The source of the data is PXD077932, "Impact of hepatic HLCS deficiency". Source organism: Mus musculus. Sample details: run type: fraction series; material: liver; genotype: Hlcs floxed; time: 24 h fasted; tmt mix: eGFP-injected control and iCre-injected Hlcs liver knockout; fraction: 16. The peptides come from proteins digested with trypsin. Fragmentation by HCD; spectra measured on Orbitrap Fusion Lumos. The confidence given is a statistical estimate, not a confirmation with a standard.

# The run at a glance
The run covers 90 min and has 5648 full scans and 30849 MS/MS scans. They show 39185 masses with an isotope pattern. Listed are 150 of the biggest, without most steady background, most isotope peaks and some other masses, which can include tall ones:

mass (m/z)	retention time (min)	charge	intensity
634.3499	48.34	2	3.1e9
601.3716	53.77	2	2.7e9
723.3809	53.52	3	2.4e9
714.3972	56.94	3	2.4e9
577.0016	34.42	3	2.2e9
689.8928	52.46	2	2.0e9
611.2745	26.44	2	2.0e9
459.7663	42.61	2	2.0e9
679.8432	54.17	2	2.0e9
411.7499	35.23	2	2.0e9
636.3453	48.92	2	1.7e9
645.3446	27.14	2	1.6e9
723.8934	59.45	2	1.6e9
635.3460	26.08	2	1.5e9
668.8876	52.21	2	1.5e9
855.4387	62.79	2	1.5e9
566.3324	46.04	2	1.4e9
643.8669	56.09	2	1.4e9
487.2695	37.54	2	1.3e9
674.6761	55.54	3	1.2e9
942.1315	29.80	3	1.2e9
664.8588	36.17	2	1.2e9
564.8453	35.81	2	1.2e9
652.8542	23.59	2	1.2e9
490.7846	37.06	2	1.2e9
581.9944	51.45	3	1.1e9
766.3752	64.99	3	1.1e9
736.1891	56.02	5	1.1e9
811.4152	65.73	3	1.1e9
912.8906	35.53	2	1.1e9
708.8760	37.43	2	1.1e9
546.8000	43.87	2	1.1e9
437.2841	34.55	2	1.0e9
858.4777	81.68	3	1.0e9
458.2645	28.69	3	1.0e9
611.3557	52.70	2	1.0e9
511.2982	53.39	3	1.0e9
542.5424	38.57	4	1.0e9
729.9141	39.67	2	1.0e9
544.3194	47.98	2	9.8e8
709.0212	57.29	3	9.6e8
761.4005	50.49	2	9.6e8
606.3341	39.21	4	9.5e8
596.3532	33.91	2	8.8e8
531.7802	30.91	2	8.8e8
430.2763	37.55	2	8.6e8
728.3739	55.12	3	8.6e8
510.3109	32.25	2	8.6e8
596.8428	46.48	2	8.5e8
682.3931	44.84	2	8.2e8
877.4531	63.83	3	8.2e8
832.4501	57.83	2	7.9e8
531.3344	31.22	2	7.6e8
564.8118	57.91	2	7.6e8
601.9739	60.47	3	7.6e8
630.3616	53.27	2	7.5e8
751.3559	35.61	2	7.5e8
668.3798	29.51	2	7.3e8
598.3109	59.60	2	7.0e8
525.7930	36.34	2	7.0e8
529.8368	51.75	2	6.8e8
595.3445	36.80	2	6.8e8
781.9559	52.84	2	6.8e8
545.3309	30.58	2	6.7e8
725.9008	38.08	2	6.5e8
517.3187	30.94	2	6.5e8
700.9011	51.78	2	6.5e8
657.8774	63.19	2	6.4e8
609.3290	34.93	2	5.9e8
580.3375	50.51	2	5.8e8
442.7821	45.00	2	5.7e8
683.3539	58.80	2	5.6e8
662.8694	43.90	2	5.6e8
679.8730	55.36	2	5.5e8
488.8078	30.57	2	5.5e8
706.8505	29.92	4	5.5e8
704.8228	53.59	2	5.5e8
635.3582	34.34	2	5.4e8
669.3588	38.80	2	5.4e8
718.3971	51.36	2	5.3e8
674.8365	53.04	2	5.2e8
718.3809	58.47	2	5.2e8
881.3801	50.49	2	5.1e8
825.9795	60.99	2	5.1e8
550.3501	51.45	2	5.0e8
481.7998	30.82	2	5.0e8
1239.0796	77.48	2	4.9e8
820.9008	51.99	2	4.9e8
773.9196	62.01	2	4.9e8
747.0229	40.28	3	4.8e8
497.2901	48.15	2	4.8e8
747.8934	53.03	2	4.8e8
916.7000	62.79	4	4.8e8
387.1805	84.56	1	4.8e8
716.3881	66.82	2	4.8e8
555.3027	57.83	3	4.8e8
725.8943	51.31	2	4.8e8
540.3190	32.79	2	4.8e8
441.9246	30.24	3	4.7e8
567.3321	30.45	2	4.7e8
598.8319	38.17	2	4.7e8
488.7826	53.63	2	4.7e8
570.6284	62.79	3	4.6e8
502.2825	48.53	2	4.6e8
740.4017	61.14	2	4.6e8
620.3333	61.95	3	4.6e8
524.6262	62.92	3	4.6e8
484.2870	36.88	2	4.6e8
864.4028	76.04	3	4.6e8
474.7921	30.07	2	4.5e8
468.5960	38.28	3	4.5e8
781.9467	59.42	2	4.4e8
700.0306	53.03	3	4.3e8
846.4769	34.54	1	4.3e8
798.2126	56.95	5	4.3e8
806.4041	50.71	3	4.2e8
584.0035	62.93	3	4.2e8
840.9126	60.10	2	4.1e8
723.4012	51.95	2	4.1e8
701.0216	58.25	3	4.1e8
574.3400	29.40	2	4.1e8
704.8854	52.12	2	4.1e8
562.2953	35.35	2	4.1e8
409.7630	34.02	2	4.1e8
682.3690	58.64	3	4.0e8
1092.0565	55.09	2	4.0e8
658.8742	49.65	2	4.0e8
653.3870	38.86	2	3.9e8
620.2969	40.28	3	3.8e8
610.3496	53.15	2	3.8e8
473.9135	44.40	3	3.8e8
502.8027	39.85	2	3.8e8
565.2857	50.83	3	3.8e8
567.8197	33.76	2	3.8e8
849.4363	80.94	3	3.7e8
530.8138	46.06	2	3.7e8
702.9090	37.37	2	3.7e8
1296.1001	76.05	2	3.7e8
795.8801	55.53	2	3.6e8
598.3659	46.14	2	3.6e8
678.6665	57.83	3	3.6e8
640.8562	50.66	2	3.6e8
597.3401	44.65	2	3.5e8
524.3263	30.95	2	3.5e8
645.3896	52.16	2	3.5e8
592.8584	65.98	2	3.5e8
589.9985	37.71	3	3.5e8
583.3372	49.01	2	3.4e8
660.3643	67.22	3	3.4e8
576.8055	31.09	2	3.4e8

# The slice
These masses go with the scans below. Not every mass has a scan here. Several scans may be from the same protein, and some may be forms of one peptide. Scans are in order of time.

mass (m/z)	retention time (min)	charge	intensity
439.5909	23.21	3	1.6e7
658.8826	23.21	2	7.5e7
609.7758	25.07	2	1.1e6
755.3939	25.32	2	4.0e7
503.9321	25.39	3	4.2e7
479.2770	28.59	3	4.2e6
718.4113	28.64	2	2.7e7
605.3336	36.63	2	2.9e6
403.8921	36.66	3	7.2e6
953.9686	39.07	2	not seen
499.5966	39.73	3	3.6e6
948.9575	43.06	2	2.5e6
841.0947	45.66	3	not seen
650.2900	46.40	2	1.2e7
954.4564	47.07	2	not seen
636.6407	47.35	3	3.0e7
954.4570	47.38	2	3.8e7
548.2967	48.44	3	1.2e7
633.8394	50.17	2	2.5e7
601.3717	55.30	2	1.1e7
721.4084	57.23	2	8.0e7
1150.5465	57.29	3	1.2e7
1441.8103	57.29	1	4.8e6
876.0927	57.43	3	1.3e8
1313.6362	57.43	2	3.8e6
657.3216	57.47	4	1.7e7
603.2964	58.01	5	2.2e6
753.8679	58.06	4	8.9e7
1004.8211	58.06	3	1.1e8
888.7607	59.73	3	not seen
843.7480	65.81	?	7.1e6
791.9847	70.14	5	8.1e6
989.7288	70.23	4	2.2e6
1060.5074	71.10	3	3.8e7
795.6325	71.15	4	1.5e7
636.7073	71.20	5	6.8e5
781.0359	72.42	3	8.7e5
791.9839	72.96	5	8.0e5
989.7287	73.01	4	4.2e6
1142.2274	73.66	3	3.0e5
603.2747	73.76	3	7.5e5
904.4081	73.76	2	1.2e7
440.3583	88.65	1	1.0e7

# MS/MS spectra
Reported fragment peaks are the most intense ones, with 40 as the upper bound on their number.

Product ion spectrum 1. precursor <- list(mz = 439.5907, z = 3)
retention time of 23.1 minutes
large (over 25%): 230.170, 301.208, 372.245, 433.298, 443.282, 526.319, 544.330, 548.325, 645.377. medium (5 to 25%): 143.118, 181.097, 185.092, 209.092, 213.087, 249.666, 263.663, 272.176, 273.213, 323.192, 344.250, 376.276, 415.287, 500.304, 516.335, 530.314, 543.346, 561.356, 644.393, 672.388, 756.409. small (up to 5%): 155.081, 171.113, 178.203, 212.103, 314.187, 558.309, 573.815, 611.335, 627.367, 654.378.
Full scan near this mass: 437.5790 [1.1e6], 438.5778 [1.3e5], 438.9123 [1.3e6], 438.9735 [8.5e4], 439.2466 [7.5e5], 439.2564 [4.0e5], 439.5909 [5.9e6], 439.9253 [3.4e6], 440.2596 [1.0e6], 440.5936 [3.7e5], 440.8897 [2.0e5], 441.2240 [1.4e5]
Interpreted peaks: y1 +K[TMT6plex] (376.276) | y2 +G (433.298) | y3 +D (548.325) | y4 +P (645.377) | y4^2+ (323.192) | b1 +[TMT6plex]-A (301.208) | b2 +A (372.245) | b3 +A (443.282) | b4 +T (544.330) | b5 +Q (672.388) | y3-H2O (530.314) | y4-H2O (627.367) | y4-H2O^2+ (314.187) | y5-NH3 (756.409) | b4-H2O (526.319) | b5-H2O (654.378) | a1 (273.213) | a2 (344.250) | a3 (415.287) | a4 (516.335) | a5 (644.393) | internal-PD-CO (185.092) | internal-PD (213.087) | intact tag (230.170)
Possible identities:
- [TMT6plex]-AAATQPDGK[TMT6plex] (confidence 99%)

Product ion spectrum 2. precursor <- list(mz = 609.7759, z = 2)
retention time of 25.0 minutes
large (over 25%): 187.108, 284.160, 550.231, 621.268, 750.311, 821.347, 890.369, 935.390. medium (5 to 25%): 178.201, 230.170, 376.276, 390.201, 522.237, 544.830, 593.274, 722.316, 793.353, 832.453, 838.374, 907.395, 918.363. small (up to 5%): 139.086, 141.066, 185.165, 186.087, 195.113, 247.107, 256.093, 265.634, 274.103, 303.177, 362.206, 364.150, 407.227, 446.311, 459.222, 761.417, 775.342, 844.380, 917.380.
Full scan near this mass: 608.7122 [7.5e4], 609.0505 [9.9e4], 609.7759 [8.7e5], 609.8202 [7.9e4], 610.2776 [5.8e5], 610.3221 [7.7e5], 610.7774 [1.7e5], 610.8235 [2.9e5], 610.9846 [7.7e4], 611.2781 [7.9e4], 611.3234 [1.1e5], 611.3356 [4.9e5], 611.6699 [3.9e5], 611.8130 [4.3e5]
Interpreted peaks: y2 +PA (187.108) | y3 +P (284.160) | b1 +[TMT6plex]-C[Carbamidomethyl] (390.201) | b2 +C[Carbamidomethyl] (550.231) | b3 +A (621.268) | b4 +E (750.311) | b5 +A (821.347) | b6 +N (935.390) | b6-H2O (917.380) | b6-NH3 (918.363) | a1 (362.206) | a2 (522.237) | a3 (593.274) | a4 (722.316) | a5 (793.353) | a6 (907.395) | internal-AN (186.087) | internal-PP (195.113) | intact tag (230.170)
Possible identities:
- [TMT6plex]-C[Carbamidomethyl]C[Carbamidomethyl]AEANPPA (confidence 99%)

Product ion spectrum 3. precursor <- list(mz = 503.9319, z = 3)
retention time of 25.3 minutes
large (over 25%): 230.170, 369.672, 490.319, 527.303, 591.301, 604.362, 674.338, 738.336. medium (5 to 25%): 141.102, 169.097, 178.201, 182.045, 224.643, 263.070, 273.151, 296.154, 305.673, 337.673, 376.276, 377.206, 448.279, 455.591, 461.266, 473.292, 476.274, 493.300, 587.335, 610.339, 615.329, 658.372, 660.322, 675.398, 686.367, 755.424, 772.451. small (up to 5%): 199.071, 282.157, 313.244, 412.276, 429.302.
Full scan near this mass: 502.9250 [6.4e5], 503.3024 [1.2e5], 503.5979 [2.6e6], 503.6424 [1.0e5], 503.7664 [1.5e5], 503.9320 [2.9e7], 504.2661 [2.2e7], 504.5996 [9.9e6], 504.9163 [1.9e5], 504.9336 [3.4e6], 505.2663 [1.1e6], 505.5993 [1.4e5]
Interpreted peaks: y1 +K[TMT6plex] (376.276) | y2 +N (490.319) | y3 +N (604.362) | y4 +A (675.398) | y5 +P (772.451) | b1 +[TMT6plex]-M[Oxidation] (377.206) | b2 +V (476.274) | b3 +D (591.301) | b4 +M[Oxidation] (738.336) | y2-NH3 (473.292) | y3-NH3 (587.335) | y4-NH3 (658.372) | y5-NH3 (755.424) | b2-CH4SO (412.276) | b3-CH4SO (527.303) | b4-CH4SO (674.338) | a2 (448.279) | internal-PA-CO (141.102) | internal-PA (169.097) | internal-DM[Oxidation] (263.070) | intact tag (230.170)
Possible identities:
- [TMT6plex]-M[Oxidation]VDM[Oxidation]PANNK[TMT6plex] (confidence 99%)

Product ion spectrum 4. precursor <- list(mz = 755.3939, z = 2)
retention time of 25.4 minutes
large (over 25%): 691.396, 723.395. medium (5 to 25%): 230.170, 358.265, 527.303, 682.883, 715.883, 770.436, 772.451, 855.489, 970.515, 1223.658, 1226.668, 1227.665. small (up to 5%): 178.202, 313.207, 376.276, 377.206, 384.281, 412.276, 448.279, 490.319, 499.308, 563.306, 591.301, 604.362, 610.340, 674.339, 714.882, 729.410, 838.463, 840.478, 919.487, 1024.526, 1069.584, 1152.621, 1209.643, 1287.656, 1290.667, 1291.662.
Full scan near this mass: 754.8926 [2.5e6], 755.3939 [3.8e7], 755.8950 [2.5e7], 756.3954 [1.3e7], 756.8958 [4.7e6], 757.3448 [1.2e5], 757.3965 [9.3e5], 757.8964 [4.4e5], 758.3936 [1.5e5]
Same neutral mass as scan 3, at another charge and at about the same time. Recurring here: scan 3's b1, b3, y1, y2, y3 and y5.
Interpreted peaks: y1 +K[TMT6plex] (376.276) | y2 +N (490.319) | y3 +N (604.362) | y5 +PA (772.451) | y6 +M[Oxidation] (919.487) | b1 +[TMT6plex]-M[Oxidation] (377.206) | b3 +VD (591.301) | y1-H2O (358.265) | y6-CH4SO (855.489) | y7-CH4SO (970.515) | y8-CH4SO (1069.584) | b2-CH4SO (412.276) | b3-CH4SO (527.303) | b4-CH4SO (674.339) | a2 (448.279) | a3 (563.306) | parent-CH4SO^2+ (723.395) | intact tag (230.170)
Possible identities:
- [TMT6plex]-M[Oxidation]VDM[Oxidation]PANNK[TMT6plex] (confidence 90%)

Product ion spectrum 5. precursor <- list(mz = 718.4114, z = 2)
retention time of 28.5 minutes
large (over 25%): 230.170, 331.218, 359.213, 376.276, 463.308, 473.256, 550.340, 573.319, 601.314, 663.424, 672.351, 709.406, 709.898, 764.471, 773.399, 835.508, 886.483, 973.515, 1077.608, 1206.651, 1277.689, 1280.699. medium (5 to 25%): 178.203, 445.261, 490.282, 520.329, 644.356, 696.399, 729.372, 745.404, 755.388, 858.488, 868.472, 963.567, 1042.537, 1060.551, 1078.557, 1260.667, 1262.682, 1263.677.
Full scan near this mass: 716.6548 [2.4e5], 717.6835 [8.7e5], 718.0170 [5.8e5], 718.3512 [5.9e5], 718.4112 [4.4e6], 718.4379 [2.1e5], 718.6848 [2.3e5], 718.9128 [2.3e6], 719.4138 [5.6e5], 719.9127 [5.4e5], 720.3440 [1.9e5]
Interpreted peaks: y1 +K[TMT6plex] (376.276) | y2 +S (463.308) | y3 +S (550.340) | y4 +I (663.424) | y5 +T (764.471) | y6 +A (835.508) | y7 +Q (963.567) | y8 +N (1077.608) | b1 +[TMT6plex]-E (359.213) | b2 +N (473.256) | b3 +Q (601.314) | b4 +A (672.351) | b5 +T (773.399) | b6 +I (886.483) | b7 +S (973.515) | b8 +S (1060.551) | b5-H2O (755.388) | b6-H2O (868.472) | b8-H2O (1042.537) | a1 (331.218) | a2 (445.261) | a3 (573.319) | a4 (644.356) | a5 (745.404) | a6 (858.488) | parent-H2O^2+ (709.406) | parent-NH3^2+ (709.898) | intact tag (230.170)
Possible identities:
- [TMT6plex]-ENQATISSK[TMT6plex] (confidence 99%)

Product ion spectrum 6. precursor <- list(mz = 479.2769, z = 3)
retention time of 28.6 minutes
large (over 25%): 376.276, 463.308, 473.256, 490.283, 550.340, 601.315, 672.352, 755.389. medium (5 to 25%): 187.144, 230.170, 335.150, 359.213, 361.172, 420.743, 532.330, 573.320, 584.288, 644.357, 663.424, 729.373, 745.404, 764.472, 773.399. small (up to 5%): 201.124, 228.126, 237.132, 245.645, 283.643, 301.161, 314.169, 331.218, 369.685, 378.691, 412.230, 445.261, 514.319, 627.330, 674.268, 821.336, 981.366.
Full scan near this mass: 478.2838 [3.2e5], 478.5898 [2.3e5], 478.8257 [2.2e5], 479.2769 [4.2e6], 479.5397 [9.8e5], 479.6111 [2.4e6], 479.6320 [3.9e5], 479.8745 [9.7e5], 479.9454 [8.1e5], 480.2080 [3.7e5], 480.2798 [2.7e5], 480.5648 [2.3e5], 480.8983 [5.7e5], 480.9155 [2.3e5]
Same neutral mass as scan 5, in a different charge state and at about the same time. Recurring here: scan 5's b3, b4, b5, y1, y2, y3, y4 and y5.
Interpreted peaks: y1 +K[TMT6plex] (376.276) | y2 +S (463.308) | y3 +S (550.340) | y4 +I (663.424) | y5 +T (764.472) | b1 +[TMT6plex]-E (359.213) | b2 +N (473.256) | b3 +Q (601.315) | b4 +A (672.352) | b5 +T (773.399) | y3-H2O (532.330) | b3-NH3 (584.288) | b5-H2O (755.389) | a1 (331.218) | a2 (445.261) | a3 (573.320) | a4 (644.357) | a5 (745.404) | internal-IS (201.124) | intact tag (230.170)
Possible identities:
- [TMT6plex]-ENQATISSK[TMT6plex] (confidence 99%)

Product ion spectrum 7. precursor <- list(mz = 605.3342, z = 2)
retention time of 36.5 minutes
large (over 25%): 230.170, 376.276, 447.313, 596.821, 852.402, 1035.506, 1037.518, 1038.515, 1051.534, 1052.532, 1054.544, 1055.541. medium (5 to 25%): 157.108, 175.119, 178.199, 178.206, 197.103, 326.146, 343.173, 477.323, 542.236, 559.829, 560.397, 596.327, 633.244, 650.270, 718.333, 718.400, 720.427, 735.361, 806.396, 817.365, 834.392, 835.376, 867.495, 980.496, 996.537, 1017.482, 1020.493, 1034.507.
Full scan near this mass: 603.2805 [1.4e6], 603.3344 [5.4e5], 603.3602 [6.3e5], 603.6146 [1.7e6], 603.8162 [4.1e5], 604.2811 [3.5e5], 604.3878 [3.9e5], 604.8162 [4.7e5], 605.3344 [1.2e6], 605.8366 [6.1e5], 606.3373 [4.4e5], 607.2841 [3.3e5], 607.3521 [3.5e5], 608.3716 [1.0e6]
Interpreted peaks: y1 +K[TMT6plex] (376.276) | y2 +A (447.313) | y3 +I (560.397) | y4 +C[Carbamidomethyl] (720.427) | y5 +F (867.495) | y6 +E (996.537) | b3 +RGE (343.173) | b5 +FC[Carbamidomethyl] (650.270) | b7 +IA (834.392) | b2-NH3 (197.103) | b3-NH3 (326.146) | b5-NH3 (633.244) | b7-NH3 (817.365) | a7 (806.396) | parent-H2O^2+ (596.327) | parent-NH3^2+ (596.821) | intact tag (230.170)
Possible identities:
- RGEFC[Carbamidomethyl]IAK[TMT6plex] (confidence 99%)

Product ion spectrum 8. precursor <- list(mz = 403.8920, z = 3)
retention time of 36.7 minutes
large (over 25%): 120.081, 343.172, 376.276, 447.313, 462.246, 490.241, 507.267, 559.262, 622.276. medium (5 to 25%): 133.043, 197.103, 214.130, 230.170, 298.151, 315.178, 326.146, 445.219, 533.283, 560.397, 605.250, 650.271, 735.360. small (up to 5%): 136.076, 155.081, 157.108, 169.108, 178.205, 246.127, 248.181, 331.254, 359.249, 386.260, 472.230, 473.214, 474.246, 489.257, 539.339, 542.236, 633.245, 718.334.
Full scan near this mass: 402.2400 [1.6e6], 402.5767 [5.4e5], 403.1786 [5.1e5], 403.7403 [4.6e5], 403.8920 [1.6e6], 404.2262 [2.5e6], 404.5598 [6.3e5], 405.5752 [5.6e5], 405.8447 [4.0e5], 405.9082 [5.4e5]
Same neutral mass as scan 7, in a different charge state and at about the same time. The peaks in common include scan 7's b3, b5, y1, y2 and y3.
Interpreted peaks: y1 +K[TMT6plex] (376.276) | y2 +A (447.313) | y3 +I (560.397) | b2 +RG (214.130) | b3 +E (343.172) | b4 +F (490.241) | b5 +C[Carbamidomethyl] (650.271) | y1-NH3 (359.249) | b2-NH3 (197.103) | b3-NH3 (326.146) | b4-H2O (472.230) | b4-NH3 (473.214) | b5-NH3 (633.245) | a3 (315.178) | a4 (462.246) | a5 (622.276) | immonium F (120.081) | immonium C(cam) (133.043) | intact tag (230.170)
Possible identities:
- RGEFC[Carbamidomethyl]IAK[TMT6plex] (confidence 99%)

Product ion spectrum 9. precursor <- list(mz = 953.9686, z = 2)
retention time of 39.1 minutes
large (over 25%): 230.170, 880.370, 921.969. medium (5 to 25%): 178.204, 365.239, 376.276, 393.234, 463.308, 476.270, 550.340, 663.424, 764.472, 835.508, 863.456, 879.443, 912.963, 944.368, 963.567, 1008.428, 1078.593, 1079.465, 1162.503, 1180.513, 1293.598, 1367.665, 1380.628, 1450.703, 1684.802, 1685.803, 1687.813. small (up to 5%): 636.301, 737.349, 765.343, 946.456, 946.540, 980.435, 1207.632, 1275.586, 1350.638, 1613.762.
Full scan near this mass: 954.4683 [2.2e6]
Relative to scan 6, the neutral mass is about 471.11 Da heavier. Recurring here: that scan's y1, y2, y3, y4 and y5. Shifted by that mass: that scan's b2 to 944.368 (b5 here).
Interpreted peaks: y1 +K[TMT6plex] (376.276) | y2 +S (463.308) | y3 +S (550.340) | y4 +I (663.424) | y5 +T (764.472) | y6 +A (835.508) | y7 +Q (963.567) | y8 +N[Deamidated] (1078.593) | y9 +E (1207.632) | y10 +C[Carbamidomethyl] (1367.665) | b1 +[TMT6plex]-Y (393.234) | b5 (944.368) | y7-NH3 (946.540) | y10-NH3 (1350.638) | y11-CH4SO (1450.703) | b2-CH4SO (476.270) | b3-CH4SO (636.301) | b4-CH4SO (765.343) | b5-CH4SO (880.370) | b6-CH4SO (1008.428) | b7-CH4SO (1079.465) | b8-CH4SO (1180.513) | b9-CH4SO (1293.598) | b10-CH4SO (1380.628) | a1 (365.239) | parent-CH4SO^2+ (921.969) | intact tag (230.170)
Possible identities:
- [TMT6plex]-YM[Oxidation]C[Carbamidomethyl]EN[Deamidated]QATISSK[TMT6plex] (confidence 99%)

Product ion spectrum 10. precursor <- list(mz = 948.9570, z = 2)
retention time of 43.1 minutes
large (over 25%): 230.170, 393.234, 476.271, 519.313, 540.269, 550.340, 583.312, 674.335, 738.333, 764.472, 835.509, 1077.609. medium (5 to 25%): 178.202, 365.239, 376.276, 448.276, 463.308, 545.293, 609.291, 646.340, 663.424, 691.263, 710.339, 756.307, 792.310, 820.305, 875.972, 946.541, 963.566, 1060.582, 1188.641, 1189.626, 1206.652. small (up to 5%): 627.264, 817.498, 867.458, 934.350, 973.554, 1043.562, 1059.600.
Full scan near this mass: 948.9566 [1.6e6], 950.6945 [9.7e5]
Compared with scan 9, the neutral mass is about 10.02 Da lighter. Shared peaks include scan 9's b1, y1, y2, y3, y4, y5, y6 and y7. Shifted by that mass: scan 9's b5 to 934.350.
Interpreted peaks: y1 +K[TMT6plex] (376.276) | y2 +S (463.308) | y3 +S (550.340) | y4 +I (663.424) | y5 +T (764.472) | y6 +A (835.509) | y7 +Q (963.566) | y8 +N (1077.609) | y9 +E (1206.652) | b1 +[TMT6plex]-Y (393.234) | b2 +M[Oxidation] (540.269) | b3 +C[Trioxidation] (691.263) | b4 +E (820.305) | b5 +N (934.350) | y6-H2O (817.498) | y7-NH3 (946.541) | y8-H2O (1059.600) | y8-NH3 (1060.582) | y9-H2O (1188.641) | y9-NH3 (1189.626) | b2-CH4SO (476.271) | b3-CH4SO (627.264) | b4-CH4SO (756.307) | a1 (365.239) | a4 (792.310) | intact tag (230.170)
Possible identities:
- [TMT6plex]-YM[Oxidation]C[Trioxidation]ENQATISSK[TMT6plex] (confidence 90%)

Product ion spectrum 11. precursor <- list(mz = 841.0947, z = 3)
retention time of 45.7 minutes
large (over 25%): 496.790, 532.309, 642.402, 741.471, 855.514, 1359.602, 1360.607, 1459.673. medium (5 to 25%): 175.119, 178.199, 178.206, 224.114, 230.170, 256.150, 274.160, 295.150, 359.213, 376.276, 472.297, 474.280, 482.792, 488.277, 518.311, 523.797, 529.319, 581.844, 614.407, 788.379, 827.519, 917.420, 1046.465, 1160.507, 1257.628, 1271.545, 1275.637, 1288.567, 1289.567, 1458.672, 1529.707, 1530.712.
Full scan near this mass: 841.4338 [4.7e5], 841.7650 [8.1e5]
Interpreted peaks: y1 +R (175.119) | y7 (788.379) | y8 +E (917.420) | y9 +E (1046.465) | y10 +N (1160.507) | y11 +Q (1288.567) | y12 +A (1359.602) | y13 +V (1458.672) | y14 +A (1529.707) | b1 +[TMT6plex]-E (359.213) | b2 +L (472.297) | b3 +G (529.319) | b4 +L (642.402) | b5 +V (741.471) | b6 +N (855.514) | b7^2+ +H (496.790) | b8^2+ +A (532.309) | b9^2+ +V (581.844) | y2-NH3 (295.150) | y11-NH3 (1271.545) | b7-NH3^2+ (488.277) | b8-NH3^2+ (523.797) | a4 (614.407) | a6 (827.519) | intact tag (230.170) | y11 M+1 (1289.567) | y12 M+1 (1360.607) | y13 M+1 (1459.673) | y14 M+1 (1530.712)
Possible identities:
- [TMT6plex]-ELGLVNHAVAQNEEGNAAYHR (confidence 99%)

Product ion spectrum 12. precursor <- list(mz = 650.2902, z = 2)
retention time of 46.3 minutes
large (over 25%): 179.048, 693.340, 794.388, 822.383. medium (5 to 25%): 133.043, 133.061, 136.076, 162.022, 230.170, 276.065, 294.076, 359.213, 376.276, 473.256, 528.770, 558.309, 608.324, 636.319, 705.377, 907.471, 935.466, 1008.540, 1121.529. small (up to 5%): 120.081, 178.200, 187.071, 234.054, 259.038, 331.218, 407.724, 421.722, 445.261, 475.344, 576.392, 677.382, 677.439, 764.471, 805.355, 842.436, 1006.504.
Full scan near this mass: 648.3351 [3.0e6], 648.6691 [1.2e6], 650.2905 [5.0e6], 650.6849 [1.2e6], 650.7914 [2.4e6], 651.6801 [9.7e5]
Interpreted peaks: y1 +C[Carbamidomethyl] (179.048) | y2 +D (294.076) | b1 +[TMT6plex]-E (359.213) | b2 +N (473.256) | b3 +Y (636.319) | b4 +G (693.340) | b5 +E (822.383) | b6 +L (935.466) | b7 +A (1006.504) | b8 +D (1121.529) | y2-H2O (276.065) | b5-NH3 (805.355) | a1 (331.218) | a2 (445.261) | a3 (608.324) | a5 (794.388) | a6 (907.471) | internal-GE (187.071) | immonium C(cam) (133.043) | immonium Y (136.076) | intact tag (230.170)
Possible identities:
- [TMT6plex]-ENYGELADC[Carbamidomethyl] (confidence 99%)

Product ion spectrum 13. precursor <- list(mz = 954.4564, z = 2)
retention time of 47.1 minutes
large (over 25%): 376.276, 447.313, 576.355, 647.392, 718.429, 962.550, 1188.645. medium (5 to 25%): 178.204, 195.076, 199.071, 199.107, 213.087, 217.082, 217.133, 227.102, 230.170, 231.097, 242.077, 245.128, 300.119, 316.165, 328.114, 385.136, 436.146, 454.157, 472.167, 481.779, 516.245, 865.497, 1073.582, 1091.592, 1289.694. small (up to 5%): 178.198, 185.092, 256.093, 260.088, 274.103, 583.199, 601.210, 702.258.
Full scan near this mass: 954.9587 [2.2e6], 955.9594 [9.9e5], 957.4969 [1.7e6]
Interpreted peaks: y1 +K[TMT6plex] (376.276) | y2 +A (447.313) | y3 +E (576.355) | y4 +A (647.392) | y5 +A (718.429) | y6 +F (865.497) | y7 +P (962.550) | y8 +E (1091.592) | y9 +P (1188.645) | y10 +T (1289.694) | b2 +ET (231.097) | y8-H2O (1073.582) | b2-H2O (213.087) | b3-H2O (328.114) | b4-H2O (385.136) | b5-H2O (472.167) | b6-H2O (601.210) | b7-H2O (702.258) | internal-TD-H2O (199.071) | internal-TP (199.107) | internal-TD (217.082) | internal-PF-CO (217.133) | internal-PE (227.102) | internal-DGS-H2O (242.077) | internal-PF (245.128) | internal-TDG-H2O (256.093) | internal-DGS (260.088) | internal-TDG (274.103) | internal-PFA (316.165) | internal-PFAAE (516.245) | intact tag (230.170)
Possible identities:
- ETDGSETPEPFAAEAK[TMT6plex] (confidence 99%)

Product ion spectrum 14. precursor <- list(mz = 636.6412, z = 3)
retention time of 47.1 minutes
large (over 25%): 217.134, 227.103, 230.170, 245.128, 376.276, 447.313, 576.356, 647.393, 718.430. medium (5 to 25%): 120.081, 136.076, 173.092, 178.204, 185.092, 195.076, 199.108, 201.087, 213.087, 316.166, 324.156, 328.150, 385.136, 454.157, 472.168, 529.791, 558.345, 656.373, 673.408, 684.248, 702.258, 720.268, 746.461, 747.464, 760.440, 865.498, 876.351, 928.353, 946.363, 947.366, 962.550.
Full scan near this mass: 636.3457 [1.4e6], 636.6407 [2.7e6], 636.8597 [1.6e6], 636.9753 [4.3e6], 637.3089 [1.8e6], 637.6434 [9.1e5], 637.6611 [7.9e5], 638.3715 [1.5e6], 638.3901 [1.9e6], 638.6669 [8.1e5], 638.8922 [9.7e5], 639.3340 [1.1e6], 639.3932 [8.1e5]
The same neutral mass as scan 13, at another charge and at about the same time. The peaks in common include that scan's y1, y2, y3, y4, y5, y6 and y7.
Interpreted peaks: y1 +K[TMT6plex] (376.276) | y2 +A (447.313) | y3 +E (576.356) | y4 +A (647.393) | y5 +A (718.430) | y6 +F (865.498) | y7 +P (962.550) | b7 (720.268) | b9 +PE (946.363) | y3-H2O (558.345) | b2-H2O (213.087) | b4-H2O (385.136) | b5-H2O (472.168) | b7-H2O (702.258) | b9-H2O (928.353) | internal-AE-CO (173.092) | internal-TP (199.108) | internal-AE (201.087) | internal-PF-CO (217.134) | internal-PE (227.103) | internal-PF (245.128) | internal-PFA (316.166) | internal-PEP (324.156) | internal-ETP (328.150) | immonium F (120.081) | intact tag (230.170) | b9 M+1 (947.366)
Possible identities:
- ETDGSETPEPFAAEAK[TMT6plex] (confidence 99%)

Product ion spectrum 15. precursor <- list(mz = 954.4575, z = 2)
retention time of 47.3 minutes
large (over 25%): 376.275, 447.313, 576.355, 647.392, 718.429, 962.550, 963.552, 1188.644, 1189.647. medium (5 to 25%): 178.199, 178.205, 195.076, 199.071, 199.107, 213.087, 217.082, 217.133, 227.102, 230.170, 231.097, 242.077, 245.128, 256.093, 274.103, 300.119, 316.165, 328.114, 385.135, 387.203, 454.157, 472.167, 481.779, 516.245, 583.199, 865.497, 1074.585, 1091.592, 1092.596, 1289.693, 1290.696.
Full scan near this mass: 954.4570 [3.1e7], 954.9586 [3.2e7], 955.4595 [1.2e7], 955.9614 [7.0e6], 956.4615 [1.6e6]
The same neutral mass as scan 14, in a different charge state and at about the same time. The peaks in common include scan 14's y1, y2, y3, y4, y5, y6 and y7.
Interpreted peaks: y1 +K[TMT6plex] (376.275) | y2 +A (447.313) | y3 +E (576.355) | y4 +A (647.392) | y5 +A (718.429) | y6 +F (865.497) | y7 +P (962.550) | y8 +E (1091.592) | y9 +P (1188.644) | y10 +T (1289.693) | b2 +ET (231.097) | b2-H2O (213.087) | b3-H2O (328.114) | b4-H2O (385.135) | b5-H2O (472.167) | internal-TD-H2O (199.071) | internal-TP (199.107) | internal-TD (217.082) | internal-PF-CO (217.133) | internal-PE (227.102) | internal-PF (245.128) | internal-TDG-H2O (256.093) | internal-TDG (274.103) | internal-PFA (316.165) | internal-PFAA (387.203) | internal-PFAAE (516.245) | intact tag (230.170) | y7 M+1 (963.552)
Possible identities:
- ETDGSETPEPFAAEAK[TMT6plex] (confidence 99%)

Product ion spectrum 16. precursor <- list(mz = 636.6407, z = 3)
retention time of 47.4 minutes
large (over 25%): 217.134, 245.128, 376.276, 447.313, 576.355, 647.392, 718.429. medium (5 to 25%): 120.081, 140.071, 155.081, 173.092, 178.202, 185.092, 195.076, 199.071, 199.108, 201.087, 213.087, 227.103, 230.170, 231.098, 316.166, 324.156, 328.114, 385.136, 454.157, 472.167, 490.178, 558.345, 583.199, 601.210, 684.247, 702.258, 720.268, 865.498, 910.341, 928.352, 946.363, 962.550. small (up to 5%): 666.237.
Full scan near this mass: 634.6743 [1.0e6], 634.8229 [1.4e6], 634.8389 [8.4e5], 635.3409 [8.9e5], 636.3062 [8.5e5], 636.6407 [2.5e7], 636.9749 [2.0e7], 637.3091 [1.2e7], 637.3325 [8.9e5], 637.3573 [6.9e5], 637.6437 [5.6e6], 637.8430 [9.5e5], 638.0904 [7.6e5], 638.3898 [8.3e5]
The same neutral mass as scan 15, at another charge and at about the same time. The peaks in common include scan 15's b2, y1, y2, y3, y4, y5, y6 and y7.
Interpreted peaks: y1 +K[TMT6plex] (376.276) | y2 +A (447.313) | y3 +E (576.355) | y4 +A (647.392) | y5 +A (718.429) | y6 +F (865.498) | y7 +P (962.550) | b2 +ET (231.098) | b5 +DGS (490.178) | b7 +ET (720.268) | b9 +PE (946.363) | y3-H2O (558.345) | b2-H2O (213.087) | b3-H2O (328.114) | b4-H2O (385.136) | b5-H2O (472.167) | b6-H2O (601.210) | b7-H2O (702.258) | b9-H2O (928.352) | internal-AE-CO (173.092) | internal-TP (199.108) | internal-AE (201.087) | internal-PF-CO (217.134) | internal-PE (227.103) | internal-PF (245.128) | internal-PFA (316.166) | internal-PEP (324.156) | immonium F (120.081) | intact tag (230.170)
Possible identities:
- ETDGSETPEPFAAEAK[TMT6plex] (confidence 99%)

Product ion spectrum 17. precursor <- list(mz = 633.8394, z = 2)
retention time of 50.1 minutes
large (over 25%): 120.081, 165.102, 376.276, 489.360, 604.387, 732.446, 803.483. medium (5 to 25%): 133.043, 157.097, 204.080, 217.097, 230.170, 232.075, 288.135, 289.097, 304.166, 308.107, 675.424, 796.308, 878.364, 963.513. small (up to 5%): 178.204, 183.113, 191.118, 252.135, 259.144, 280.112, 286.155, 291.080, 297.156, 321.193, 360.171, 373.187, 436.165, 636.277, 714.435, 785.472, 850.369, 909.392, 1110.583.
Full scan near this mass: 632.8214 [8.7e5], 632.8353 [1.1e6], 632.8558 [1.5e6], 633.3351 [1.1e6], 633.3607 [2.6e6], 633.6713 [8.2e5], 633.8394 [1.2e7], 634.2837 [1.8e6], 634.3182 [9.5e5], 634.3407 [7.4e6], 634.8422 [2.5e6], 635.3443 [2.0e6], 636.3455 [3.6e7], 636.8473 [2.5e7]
Interpreted peaks: y1 +K[TMT6plex] (376.276) | y2 +L (489.360) | y3 +D (604.387) | y4 +A (675.424) | y5 +G (732.446) | y6 +A (803.483) | y7 +C[Carbamidomethyl] (963.513) | y8 +F (1110.583) | b2 +GV (157.097) | b3 +F (304.166) | y5-H2O (714.435) | y6-H2O (785.472) | b3-H2O (286.155) | internal-C[Carbamidomethyl]A-CO (204.080) | internal-C[Carbamidomethyl]A (232.075) | internal-FC[Carbamidomethyl]-CO (280.112) | internal-C[Carbamidomethyl]AG (289.097) | internal-FC[Carbamidomethyl] (308.107) | internal-FC[Carbamidomethyl]AG (436.165) | immonium F (120.081) | immonium C(cam) (133.043) | intact tag (230.170)
Possible identities:
- GVFC[Carbamidomethyl]AGADLK[TMT6plex] (confidence 99%)

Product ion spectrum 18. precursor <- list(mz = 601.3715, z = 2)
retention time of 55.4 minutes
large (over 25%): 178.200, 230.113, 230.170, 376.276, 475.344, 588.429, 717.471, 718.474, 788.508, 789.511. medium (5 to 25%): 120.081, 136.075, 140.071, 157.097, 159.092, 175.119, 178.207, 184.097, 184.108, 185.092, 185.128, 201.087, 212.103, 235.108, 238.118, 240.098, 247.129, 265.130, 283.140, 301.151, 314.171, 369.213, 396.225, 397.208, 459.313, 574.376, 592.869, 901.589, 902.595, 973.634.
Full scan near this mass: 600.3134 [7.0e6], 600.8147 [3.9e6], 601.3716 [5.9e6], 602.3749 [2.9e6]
Interpreted peaks: y1 +K[TMT6plex] (376.276) | y2 +V (475.344) | y3 +L (588.429) | y4 +E (717.471) | y5 +A (788.508) | y6 +L (901.589) | b2 +QT (230.113) | b3 +A (301.151) | b2-H2O (212.103) | b3-H2O (283.140) | b4-H2O (396.225) | b4-NH3 (397.208) | internal-AL (185.128) | internal-AE (201.087) | internal-LAE (314.171) | intact tag (230.170)
Possible identities:
- QTALAELVK[TMT6plex] (confidence 99%)

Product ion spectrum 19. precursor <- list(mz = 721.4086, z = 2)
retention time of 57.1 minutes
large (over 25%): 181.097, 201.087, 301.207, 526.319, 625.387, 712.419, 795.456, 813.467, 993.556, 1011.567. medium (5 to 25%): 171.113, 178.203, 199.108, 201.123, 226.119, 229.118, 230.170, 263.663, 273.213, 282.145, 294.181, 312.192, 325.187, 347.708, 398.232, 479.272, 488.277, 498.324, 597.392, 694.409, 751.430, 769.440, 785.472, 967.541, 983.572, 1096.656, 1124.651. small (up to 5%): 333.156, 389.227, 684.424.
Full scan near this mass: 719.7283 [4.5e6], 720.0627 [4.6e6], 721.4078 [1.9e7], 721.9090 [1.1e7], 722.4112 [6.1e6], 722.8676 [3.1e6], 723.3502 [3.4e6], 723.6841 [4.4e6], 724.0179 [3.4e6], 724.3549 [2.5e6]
Interpreted peaks: b1 +[TMT6plex]-A (301.207) | b3 +PQ (526.319) | b4 +V (625.387) | b5 +S (712.419) | b6 +T (813.467) | b8 +PT (1011.567) | b9 +L (1124.651) | y2-H2O (201.087) | b5-H2O (694.409) | b6-H2O (795.456) | b8-H2O (993.556) | a1 (273.213) | a3 (498.324) | a4 (597.392) | a5 (684.424) | a6 (785.472) | a8 (983.572) | a9 (1096.656) | internal-TP-CO (171.113) | internal-TP-H2O (181.097) | internal-TP (199.108) | internal-VE-CO (201.123) | internal-PQ (226.119) | internal-VE (229.118) | internal-PTL-H2O (294.181) | internal-PTL (312.192) | internal-PQV (325.187) | intact tag (230.170)
Possible identities:
- [TMT6plex]-APQVSTPTLVEA (confidence 99%)

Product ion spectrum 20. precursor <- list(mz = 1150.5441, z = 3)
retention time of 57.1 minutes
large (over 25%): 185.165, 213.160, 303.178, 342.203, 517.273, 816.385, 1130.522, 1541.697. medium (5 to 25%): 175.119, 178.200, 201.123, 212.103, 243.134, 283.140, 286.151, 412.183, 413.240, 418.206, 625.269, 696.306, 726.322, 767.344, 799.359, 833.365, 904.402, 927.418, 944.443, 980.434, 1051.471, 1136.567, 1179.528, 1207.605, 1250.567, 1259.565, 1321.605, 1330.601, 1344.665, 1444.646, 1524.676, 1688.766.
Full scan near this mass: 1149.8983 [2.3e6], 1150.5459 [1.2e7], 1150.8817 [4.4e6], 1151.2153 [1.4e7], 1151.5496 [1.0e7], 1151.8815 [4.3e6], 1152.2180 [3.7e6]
Interpreted peaks: y1 +R (175.119) | y2 +Q (303.178) | y3 +D (418.206) | y4 +V (517.273) | y7 +PSD (816.385) | y8 +Q (944.443) | y9 +W (1130.522) | y10 +E (1259.565) | y11 +A (1330.601) | y12 +N (1444.646) | y13 +P (1541.697) | y14 +F (1688.766) | b2 +VL (213.160) | b3 +E (342.203) | b12 (1136.567) | b13 +A (1207.605) | b14 +H (1344.665) | y2-NH3 (286.151) | y7-NH3 (799.359) | y8-NH3 (927.418) | y13-NH3 (1524.676) | a2 (185.165) | internal-PN (212.103) | internal-LE (243.134) | internal-PNA (283.140) | internal-PNAE (412.183) | internal-LEVA (413.240) | internal-PNAEWQ (726.322)
Possible identities:
- VLEVASGSGQHAAHFAQAFPNAEWQPSDVDQR (confidence 99%)

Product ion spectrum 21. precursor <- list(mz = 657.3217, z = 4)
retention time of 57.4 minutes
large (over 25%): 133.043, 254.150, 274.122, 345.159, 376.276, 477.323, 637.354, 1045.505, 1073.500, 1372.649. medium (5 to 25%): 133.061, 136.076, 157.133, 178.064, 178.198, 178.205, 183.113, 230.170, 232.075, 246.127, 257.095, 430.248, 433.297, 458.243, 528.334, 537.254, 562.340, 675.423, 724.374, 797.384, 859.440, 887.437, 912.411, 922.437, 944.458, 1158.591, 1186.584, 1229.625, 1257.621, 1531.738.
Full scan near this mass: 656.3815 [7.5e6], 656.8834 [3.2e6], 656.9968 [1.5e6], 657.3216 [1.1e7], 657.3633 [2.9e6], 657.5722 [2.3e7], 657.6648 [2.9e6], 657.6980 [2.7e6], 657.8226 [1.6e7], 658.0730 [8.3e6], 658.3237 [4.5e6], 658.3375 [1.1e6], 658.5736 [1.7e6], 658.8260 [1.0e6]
Interpreted peaks: y1 +K[TMT6plex] (376.276) | y2 +T (477.323) | y3 +C[Carbamidomethyl] (637.354) | y4 +C[Carbamidomethyl] (797.384) | y5 +D (912.411) | b2 +LC[Carbamidomethyl] (274.122) | b3 +A (345.159) | b4 +I (458.243) | a2 (246.127) | a4 (430.248) | internal-C[Carbamidomethyl]A (232.075) | internal-PNLREN (724.374) | immonium C(cam) (133.043) | immonium Y (136.076) | intact tag (230.170)
Possible identities:
- LC[Carbamidomethyl]AIPNLRENYGELADC[Carbamidomethyl]C[Carbamidomethyl]TK[TMT6plex] (confidence 90%)

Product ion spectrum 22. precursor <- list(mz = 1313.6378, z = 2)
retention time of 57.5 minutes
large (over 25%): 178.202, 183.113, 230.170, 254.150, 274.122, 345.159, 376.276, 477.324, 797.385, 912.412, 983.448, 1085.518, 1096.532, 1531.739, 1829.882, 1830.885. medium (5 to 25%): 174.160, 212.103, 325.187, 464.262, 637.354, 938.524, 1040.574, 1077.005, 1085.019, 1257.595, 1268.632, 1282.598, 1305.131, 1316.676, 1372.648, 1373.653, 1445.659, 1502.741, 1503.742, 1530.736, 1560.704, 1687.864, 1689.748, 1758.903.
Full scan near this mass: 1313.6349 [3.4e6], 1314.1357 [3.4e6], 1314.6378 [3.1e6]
Same neutral mass as scan 21, at another charge and at about the same time. Recurring here: that scan's b2, b3, y1, y2, y3, y4 and y5.
Interpreted peaks: y1 +K[TMT6plex] (376.276) | y2 +T (477.324) | y3 +C[Carbamidomethyl] (637.354) | y4 +C[Carbamidomethyl] (797.385) | y5 +D (912.412) | y6 +A (983.448) | y7 +L (1096.532) | y9 +GE (1282.598) | y10 +Y (1445.659) | y16^2+ (1085.019) | b2 +LC[Carbamidomethyl] (274.122) | b3 +A (345.159) | b8 (938.524) | b13 (1530.736) | b16 +LAD (1829.882) | a13 (1502.741) | parent-NH3^2+ (1305.131) | internal-PN (212.103) | internal-IPN (325.187) | intact tag (230.170) | a13 M+1 (1503.742) | b13 M+1 (1531.739)
Possible identities:
- LC[Carbamidomethyl]AIPNLRENYGELADC[Carbamidomethyl]C[Carbamidomethyl]TK[TMT6plex] (confidence 99%)

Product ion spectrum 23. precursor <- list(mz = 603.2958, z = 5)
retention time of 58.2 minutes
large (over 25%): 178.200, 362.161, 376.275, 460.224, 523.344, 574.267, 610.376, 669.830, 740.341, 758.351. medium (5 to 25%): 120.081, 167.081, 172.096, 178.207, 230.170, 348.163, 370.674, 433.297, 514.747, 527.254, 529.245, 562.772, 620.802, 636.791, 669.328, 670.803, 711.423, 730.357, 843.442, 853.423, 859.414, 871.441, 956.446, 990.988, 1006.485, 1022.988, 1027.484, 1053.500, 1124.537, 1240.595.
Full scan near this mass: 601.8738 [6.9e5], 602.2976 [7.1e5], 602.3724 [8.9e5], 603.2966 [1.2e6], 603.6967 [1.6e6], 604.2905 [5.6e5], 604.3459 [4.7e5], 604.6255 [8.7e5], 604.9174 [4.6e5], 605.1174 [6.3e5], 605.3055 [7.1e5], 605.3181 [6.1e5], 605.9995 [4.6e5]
Interpreted peaks: y1 +K[TMT6plex] (376.275) | y2 +F (523.344) | y3 +S (610.376) | y4 +T (711.423) | y15^2+ (1022.988) | b2 +[TMT6plex]-DD (460.224) | b3 +N (574.267) | b5 +PS (758.351) | b6 +L (871.441) | y9-NH3^2+ (636.791) | y15-CH4SO^2+ (990.988) | b5-H2O (740.341) | b6-H2O (853.423) | a5 (730.357) | a6 (843.442) | immonium F (120.081) | intact tag (230.170)
Possible identities:
- [TMT6plex]-DDNPSLPPFERPEAEAM[Oxidation]C[Carbamidomethyl]TSFK[TMT6plex] (confidence 90%)

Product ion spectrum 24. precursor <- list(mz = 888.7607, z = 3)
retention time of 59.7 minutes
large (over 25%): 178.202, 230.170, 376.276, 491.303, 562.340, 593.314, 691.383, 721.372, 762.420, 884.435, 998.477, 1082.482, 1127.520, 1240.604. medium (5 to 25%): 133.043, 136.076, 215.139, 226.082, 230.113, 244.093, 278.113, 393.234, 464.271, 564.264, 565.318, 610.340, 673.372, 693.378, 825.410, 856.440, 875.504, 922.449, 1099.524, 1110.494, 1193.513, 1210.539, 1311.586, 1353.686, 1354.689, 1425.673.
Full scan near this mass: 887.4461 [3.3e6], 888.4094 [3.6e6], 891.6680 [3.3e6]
Interpreted peaks: y1 +K[TMT6plex] (376.276) | y2 +D (491.303) | y3 +A (562.340) | y4 +E (691.383) | y5 +A (762.420) | y6 +C[Carbamidomethyl] (922.449) | y7 +C[Carbamidomethyl] (1082.482) | y8 +Q (1210.539) | y9 +T (1311.586) | b1 +[TMT6plex]-Y (393.234) | b2 +A (464.271) | b3 +E (593.314) | b4 +Q (721.372) | b5 +Y (884.435) | b6 +N (998.477) | b7 +E (1127.520) | b8 +I (1240.604) | b9 +L (1353.686) | y4-H2O (673.372) | y8-NH3 (1193.513) | b7-NH3 (1110.494) | a3 (565.318) | a4 (693.378) | a5 (856.440) | a7 (1099.524) | internal-LT (215.139) | internal-NE-H2O (226.082) | internal-TQ (230.113) | internal-NE (244.093) | internal-YN (278.113) | immonium C(cam) (133.043) | immonium Y (136.076) | intact tag (230.170) | b9 M+1 (1354.689)
Possible identities:
- [TMT6plex]-YAEQYNEILTQC[Carbamidomethyl]C[Carbamidomethyl]AEADK[TMT6plex] (confidence 99%)

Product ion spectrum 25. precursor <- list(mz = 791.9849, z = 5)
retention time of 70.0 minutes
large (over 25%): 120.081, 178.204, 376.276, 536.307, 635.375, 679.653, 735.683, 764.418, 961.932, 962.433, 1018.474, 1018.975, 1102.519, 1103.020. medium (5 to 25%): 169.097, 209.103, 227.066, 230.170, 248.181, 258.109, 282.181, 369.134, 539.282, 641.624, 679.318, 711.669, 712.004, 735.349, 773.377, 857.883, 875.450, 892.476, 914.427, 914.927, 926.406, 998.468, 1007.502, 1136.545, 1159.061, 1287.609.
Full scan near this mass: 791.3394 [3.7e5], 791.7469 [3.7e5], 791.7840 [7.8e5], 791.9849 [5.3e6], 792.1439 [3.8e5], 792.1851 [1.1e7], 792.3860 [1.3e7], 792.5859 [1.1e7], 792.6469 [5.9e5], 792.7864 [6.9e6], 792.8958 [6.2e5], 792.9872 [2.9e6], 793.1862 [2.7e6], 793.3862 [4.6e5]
Interpreted peaks: y1 +K[TMT6plex] (376.276) | y2 +C[Carbamidomethyl] (536.307) | y3 +V (635.375) | y4 +E (764.418) | y5 +Q (892.476) | y6 +D (1007.502) | y7 +E (1136.545) | b15^2+ (961.932) | b15^3+ (641.624) | b16^2+ +L (1018.474) | b16^3+ (679.318) | b17^3+ +P (711.669) | b18^2+ +A (1102.519) | b18^3+ (735.349) | b19^2+ +I (1159.061) | b22^2+ +AAD (1287.609) | y5-NH3 (875.450) | internal-PA (169.097) | internal-QE (258.109) | internal-LPA (282.181) | internal-PAIAAD (539.282) | immonium F (120.081) | intact tag (230.170) | b16^3+ M+1 (679.653) | b17^3+ M+1 (712.004) | b18^3+ M+1 (735.683) | b15^2+ M+1 (962.433) | b16^2+ M+1 (1018.975) | b18^2+ M+1 (1103.020)
Possible identities:
- [TMT6plex]-AHC[Carbamidomethyl]LSEVEHDTMPADLPAIAADFVEDQEVC[Carbamidomethyl]K[TMT6plex] (confidence 90%)

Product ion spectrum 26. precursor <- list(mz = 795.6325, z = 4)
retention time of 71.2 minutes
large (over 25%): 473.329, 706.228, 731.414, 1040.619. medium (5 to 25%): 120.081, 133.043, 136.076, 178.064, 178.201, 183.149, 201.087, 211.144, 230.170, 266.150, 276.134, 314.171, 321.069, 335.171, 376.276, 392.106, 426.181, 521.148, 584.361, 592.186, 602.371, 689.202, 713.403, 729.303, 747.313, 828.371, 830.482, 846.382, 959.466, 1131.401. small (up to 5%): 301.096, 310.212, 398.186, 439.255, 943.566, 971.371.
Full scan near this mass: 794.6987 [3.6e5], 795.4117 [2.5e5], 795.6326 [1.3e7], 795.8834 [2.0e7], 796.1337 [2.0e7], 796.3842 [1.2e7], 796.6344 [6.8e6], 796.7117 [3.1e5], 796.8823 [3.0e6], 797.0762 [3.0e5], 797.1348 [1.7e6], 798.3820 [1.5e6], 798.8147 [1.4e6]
Interpreted peaks: y1 +K[TMT6plex] (376.276) | y2 +P (473.329) | y3 +E (602.371) | y4 +E (731.414) | y5 +V (830.482) | y6 +L (943.566) | y7 +P (1040.619) | b2 +C[Carbamidomethyl]C[Carbamidomethyl] (321.069) | b3 +A (392.106) | b4 +E (521.148) | b5 +A (592.186) | b6 +N (706.228) | b9 +PPA (971.371) | b10 +C[Carbamidomethyl] (1131.401) | y3-H2O (584.361) | y4-H2O (713.403) | b6-NH3 (689.202) | a1 (133.043) | internal-PL-CO (183.149) | internal-AE (201.087) | internal-PL (211.144) | internal-PPA (266.150) | internal-FQ (276.134) | internal-PLV (310.212) | internal-LAE (314.171) | internal-PPAC[Carbamidomethyl] (426.181) | internal-PLVE (439.255) | immonium F (120.081) | immonium Y (136.076) | intact tag (230.170)
Possible identities:
- C[Carbamidomethyl]C[Carbamidomethyl]AEANPPAC[Carbamidomethyl]YGTVLAEFQPLVEEPK[TMT6plex] (confidence 99%)

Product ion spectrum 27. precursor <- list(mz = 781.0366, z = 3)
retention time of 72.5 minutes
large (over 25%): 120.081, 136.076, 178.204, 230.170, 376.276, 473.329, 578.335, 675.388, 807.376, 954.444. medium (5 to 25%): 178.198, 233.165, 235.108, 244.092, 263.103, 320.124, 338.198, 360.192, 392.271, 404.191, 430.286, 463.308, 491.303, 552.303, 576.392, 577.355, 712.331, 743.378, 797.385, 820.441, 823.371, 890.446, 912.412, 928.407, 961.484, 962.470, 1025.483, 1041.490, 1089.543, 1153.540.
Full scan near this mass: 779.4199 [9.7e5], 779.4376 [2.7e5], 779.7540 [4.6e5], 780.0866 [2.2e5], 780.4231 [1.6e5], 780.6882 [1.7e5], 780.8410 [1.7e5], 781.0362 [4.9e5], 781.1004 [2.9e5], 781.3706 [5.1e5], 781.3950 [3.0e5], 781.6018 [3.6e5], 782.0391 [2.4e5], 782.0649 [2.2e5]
Interpreted peaks: y1 +K[TMT6plex] (376.276) | y4 +TC[Carbamidomethyl]C[Carbamidomethyl] (797.385) | y5 +D (912.412) | b2 +[TMT6plex]-TV (430.286) | b5 +M[Dioxidation]DD (823.371) | immonium F (120.081) | intact tag (230.170)
Possible identities:
- [TMT6plex]-TVM[Dioxidation]DDFAQFLDTC[Carbamidomethyl]C[Carbamidomethyl]K[TMT6plex] (confidence 90%)

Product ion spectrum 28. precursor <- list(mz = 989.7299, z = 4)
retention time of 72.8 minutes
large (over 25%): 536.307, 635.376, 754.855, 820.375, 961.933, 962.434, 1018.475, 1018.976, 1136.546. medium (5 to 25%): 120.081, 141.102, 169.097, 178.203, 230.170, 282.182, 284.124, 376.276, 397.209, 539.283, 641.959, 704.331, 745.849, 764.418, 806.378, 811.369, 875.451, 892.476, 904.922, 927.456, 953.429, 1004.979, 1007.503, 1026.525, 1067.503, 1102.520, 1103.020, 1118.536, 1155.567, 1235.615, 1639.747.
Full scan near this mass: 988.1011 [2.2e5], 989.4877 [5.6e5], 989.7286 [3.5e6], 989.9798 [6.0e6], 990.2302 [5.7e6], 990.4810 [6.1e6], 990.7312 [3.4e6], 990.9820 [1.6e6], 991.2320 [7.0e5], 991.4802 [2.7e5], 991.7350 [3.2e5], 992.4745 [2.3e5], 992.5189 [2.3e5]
The same neutral mass as scan 25, at another charge, but 3 min later. Shared peaks include that scan's b18^2+, y1, y2, y3, y4, y5, y6 and y7.
Interpreted peaks: y1 +K[TMT6plex] (376.276) | y2 +C[Carbamidomethyl] (536.307) | y3 +V (635.376) | y4 +E (764.418) | y5 +Q (892.476) | y6 +D (1007.503) | y7 +E (1136.546) | y8 +V (1235.615) | b6 (927.456) | b7 +V (1026.525) | b8 +E (1155.567) | b10^2+ +HD (704.331) | b11^2+ +T (754.855) | b12 +M (1639.747) | b12^2+ (820.375) | b15^2+ +PAD (961.933) | b16^2+ +L (1018.475) | b18^2+ +PA (1102.520) | y5-NH3 (875.451) | y7-H2O (1118.536) | b11-H2O^2+ (745.849) | b12-H2O^2+ (811.369) | internal-PA-CO (141.102) | internal-PA (169.097) | internal-LPA (282.182) | internal-PAD (284.124) | internal-PADL (397.209) | internal-PAIAAD (539.283) | immonium F (120.081) | intact tag (230.170) | b15^2+ M+1 (962.434) | b16^2+ M+1 (1018.976) | b18^2+ M+1 (1103.020)
Possible identities:
- [TMT6plex]-AHC[Carbamidomethyl]LSEVEHDTMPADLPAIAADFVEDQEVC[Carbamidomethyl]K[TMT6plex] (confidence 99%)

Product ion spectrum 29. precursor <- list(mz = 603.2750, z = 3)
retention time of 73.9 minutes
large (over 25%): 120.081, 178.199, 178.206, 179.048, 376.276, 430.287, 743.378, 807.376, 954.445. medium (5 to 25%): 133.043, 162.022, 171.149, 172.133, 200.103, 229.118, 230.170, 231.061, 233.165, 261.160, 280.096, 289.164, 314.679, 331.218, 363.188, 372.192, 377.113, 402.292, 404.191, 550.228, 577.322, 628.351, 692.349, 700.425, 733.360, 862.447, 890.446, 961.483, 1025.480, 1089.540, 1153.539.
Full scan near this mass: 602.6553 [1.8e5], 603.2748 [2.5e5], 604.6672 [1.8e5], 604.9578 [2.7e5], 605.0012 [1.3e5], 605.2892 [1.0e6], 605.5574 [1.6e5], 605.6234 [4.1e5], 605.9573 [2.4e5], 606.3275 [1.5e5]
Interpreted peaks: y1 +C[Carbamidomethyl] (179.048) | y2 +T (280.096) | b1 +[TMT6plex]-T (331.218) | b2 +V (430.287) | b3 +M[Oxidation] (577.322) | b4 +D (692.349) | b5 +D (807.376) | b6 +F (954.445) | b7 +A (1025.480) | b8 +Q (1153.539) | y3-H2O (377.113) | b4-CH4SO (628.351) | b5-CH4SO (743.378) | b6-CH4SO (890.446) | b7-CH4SO (961.483) | b8-CH4SO (1089.540) | a2 (402.292) | internal-AQ (200.103) | internal-LD (229.118) | internal-DD (231.061) | internal-FL-CO (233.165) | internal-FL (261.160) | immonium F (120.081) | immonium C(cam) (133.043) | intact tag (230.170)
Possible identities:
- [TMT6plex]-TVM[Oxidation]DDFAQFLDTC[Carbamidomethyl] (confidence 99%)

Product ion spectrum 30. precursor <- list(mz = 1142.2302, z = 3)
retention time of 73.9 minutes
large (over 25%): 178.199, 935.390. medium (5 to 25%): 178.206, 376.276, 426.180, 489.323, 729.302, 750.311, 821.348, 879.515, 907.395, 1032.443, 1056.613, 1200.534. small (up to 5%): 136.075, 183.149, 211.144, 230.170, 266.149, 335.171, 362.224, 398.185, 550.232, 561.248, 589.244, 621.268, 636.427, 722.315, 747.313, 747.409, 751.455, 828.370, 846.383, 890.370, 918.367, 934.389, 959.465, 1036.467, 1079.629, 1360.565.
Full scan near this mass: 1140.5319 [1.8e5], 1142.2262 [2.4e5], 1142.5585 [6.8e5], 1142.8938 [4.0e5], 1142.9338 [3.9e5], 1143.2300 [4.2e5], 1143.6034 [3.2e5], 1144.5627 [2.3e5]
Interpreted peaks: y1 +K[TMT6plex] (376.276) | y2 +P[Oxidation] (489.323) | y4 +EE (747.409) | y7 +PLV (1056.613) | b2 +[TMT6plex]-C[Carbamidomethyl]C[Carbamidomethyl] (550.232) | b3 +A (621.268) | b4 +E (750.311) | b5 +A (821.348) | b6 +N (935.390) | b7 +P (1032.443) | b9 +PA (1200.534) | b10 +C[Carbamidomethyl] (1360.565) | b6-NH3 (918.367) | a4 (722.315) | a6 (907.395) | internal-PL-CO (183.149) | internal-PL (211.144) | internal-PPA (266.149) | internal-PPAC[Carbamidomethyl] (426.180) | internal-PPAC[Carbamidomethyl]Y (589.244) | immonium Y (136.075) | intact tag (230.170)
Possible identities:
- [TMT6plex]-C[Carbamidomethyl]C[Carbamidomethyl]AEANPPAC[Carbamidomethyl]YGTVLAEFQPLVEEP[Oxidation]K[TMT6plex] (confidence 40%)
- something unlisted (confidence 60%)

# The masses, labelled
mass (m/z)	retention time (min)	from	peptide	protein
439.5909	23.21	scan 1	[TMT6plex]-AAATQPDGK[TMT6plex]	Snd1
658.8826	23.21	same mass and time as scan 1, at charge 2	[TMT6plex]-AAATQPDGK[TMT6plex]	Snd1
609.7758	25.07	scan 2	[TMT6plex]-C[Carbamidomethyl]C[Carbamidomethyl]AEANPPA	Alb
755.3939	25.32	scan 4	[TMT6plex]-M[Oxidation]VDM[Oxidation]PANNK[TMT6plex]	Mettl26
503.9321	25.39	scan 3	[TMT6plex]-M[Oxidation]VDM[Oxidation]PANNK[TMT6plex]	Mettl26
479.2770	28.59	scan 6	[TMT6plex]-ENQATISSK[TMT6plex]	Alb
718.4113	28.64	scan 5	[TMT6plex]-ENQATISSK[TMT6plex]	Alb
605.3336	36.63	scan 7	RGEFC[Carbamidomethyl]IAK[TMT6plex]	Snd1
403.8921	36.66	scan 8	RGEFC[Carbamidomethyl]IAK[TMT6plex]	Snd1
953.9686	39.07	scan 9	[TMT6plex]-YM[Oxidation]C[Carbamidomethyl]EN[Deamidated]QATISSK[TMT6plex]	Alb
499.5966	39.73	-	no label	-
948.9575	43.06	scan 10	[TMT6plex]-YM[Oxidation]C[Trioxidation]ENQATISSK[TMT6plex]	Alb
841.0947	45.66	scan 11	[TMT6plex]-ELGLVNHAVAQNEEGNAAYHR	Echdc2
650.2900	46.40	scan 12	[TMT6plex]-ENYGELADC[Carbamidomethyl]	Alb
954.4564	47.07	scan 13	ETDGSETPEPFAAEAK[TMT6plex]	Snd1
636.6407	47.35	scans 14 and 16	ETDGSETPEPFAAEAK[TMT6plex]	Snd1
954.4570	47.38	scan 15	ETDGSETPEPFAAEAK[TMT6plex]	Snd1
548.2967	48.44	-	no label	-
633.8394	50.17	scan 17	GVFC[Carbamidomethyl]AGADLK[TMT6plex]	Echdc2
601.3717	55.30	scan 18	QTALAELVK[TMT6plex]	Alb
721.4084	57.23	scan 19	[TMT6plex]-APQVSTPTLVEA	Alb
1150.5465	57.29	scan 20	VLEVASGSGQHAAHFAQAFPNAEWQPSDVDQR	Mettl26
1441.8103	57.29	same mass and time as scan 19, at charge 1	[TMT6plex]-APQVSTPTLVEA	Alb
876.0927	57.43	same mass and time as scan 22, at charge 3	LC[Carbamidomethyl]AIPNLRENYGELADC[Carbamidomethyl]C[Carbamidomethyl]TK[TMT6plex]	Alb
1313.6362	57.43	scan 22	LC[Carbamidomethyl]AIPNLRENYGELADC[Carbamidomethyl]C[Carbamidomethyl]TK[TMT6plex]	Alb
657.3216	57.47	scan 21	LC[Carbamidomethyl]AIPNLRENYGELADC[Carbamidomethyl]C[Carbamidomethyl]TK[TMT6plex]	Alb
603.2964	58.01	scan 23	[TMT6plex]-DDNPSLPPFERPEAEAM[Oxidation]C[Carbamidomethyl]TSFK[TMT6plex]	Alb
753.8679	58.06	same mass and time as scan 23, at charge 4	[TMT6plex]-DDNPSLPPFERPEAEAM[Oxidation]C[Carbamidomethyl]TSFK[TMT6plex]	Alb
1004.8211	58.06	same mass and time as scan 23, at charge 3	[TMT6plex]-DDNPSLPPFERPEAEAM[Oxidation]C[Carbamidomethyl]TSFK[TMT6plex]	Alb
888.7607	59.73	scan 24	[TMT6plex]-YAEQYNEILTQC[Carbamidomethyl]C[Carbamidomethyl]AEADK[TMT6plex]	Alb
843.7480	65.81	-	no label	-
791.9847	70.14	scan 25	[TMT6plex]-AHC[Carbamidomethyl]LSEVEHDTMPADLPAIAADFVEDQEVC[Carbamidomethyl]K[TMT6plex]	Alb
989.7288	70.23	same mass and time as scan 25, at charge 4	[TMT6plex]-AHC[Carbamidomethyl]LSEVEHDTMPADLPAIAADFVEDQEVC[Carbamidomethyl]K[TMT6plex]	Alb
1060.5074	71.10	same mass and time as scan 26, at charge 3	C[Carbamidomethyl]C[Carbamidomethyl]AEANPPAC[Carbamidomethyl]YGTVLAEFQPLVEEPK[TMT6plex]	Alb
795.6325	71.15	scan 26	C[Carbamidomethyl]C[Carbamidomethyl]AEANPPAC[Carbamidomethyl]YGTVLAEFQPLVEEPK[TMT6plex]	Alb
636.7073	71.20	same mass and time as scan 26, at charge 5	C[Carbamidomethyl]C[Carbamidomethyl]AEANPPAC[Carbamidomethyl]YGTVLAEFQPLVEEPK[TMT6plex]	Alb
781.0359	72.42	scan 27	[TMT6plex]-TVM[Dioxidation]DDFAQFLDTC[Carbamidomethyl]C[Carbamidomethyl]K[TMT6plex]	Alb
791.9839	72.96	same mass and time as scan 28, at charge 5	[TMT6plex]-AHC[Carbamidomethyl]LSEVEHDTMPADLPAIAADFVEDQEVC[Carbamidomethyl]K[TMT6plex]	Alb
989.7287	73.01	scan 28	[TMT6plex]-AHC[Carbamidomethyl]LSEVEHDTMPADLPAIAADFVEDQEVC[Carbamidomethyl]K[TMT6plex]	Alb
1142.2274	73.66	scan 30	[TMT6plex]-C[Carbamidomethyl]C[Carbamidomethyl]AEANPPAC[Carbamidomethyl]YGTVLAEFQPLVEEP[Oxidation]K[TMT6plex] (only a guess)	Alb, if the peptide is right
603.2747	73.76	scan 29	[TMT6plex]-TVM[Oxidation]DDFAQFLDTC[Carbamidomethyl]	Alb
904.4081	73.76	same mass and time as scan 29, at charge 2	[TMT6plex]-TVM[Oxidation]DDFAQFLDTC[Carbamidomethyl]	Alb
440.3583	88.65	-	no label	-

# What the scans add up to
- Scans 1, 7, 8, 13, 14, 15 and 16: 3 peptides of Staphylococcal nuclease domain-containing protein 1 (Snd1, Q78PY7). These scans cover residues 63-71, 234-249 and 732-739 of its 910 residues.
- Scans 2, 5, 6, 9, 10, 12, 18, 19, 21, 22, 23, 24, 25, 26, 27, 28 and 29: 13 peptides of Albumin (Alb, P07724). These scans cover residues 98-117, 131-152, 181-198, 287-298, 311-341, 384-409, 439-450, 550-558 and 570-584 of its 608 residues. Scan 30 may belong here too.
- Scans 3, 4 and 20: 2 peptides of Methyltransferase-like 26 (Mettl26, Q9DCS2). These scans cover residues 31-62 and 189-197 of its 204 residues.
- Scans 11 and 17: 2 peptides of Enoyl-CoA hydratase domain-containing protein 2, mitochondrial (Echdc2, Q3TLP5). These scans cover residues 92-101 and 207-227 of its 296 residues.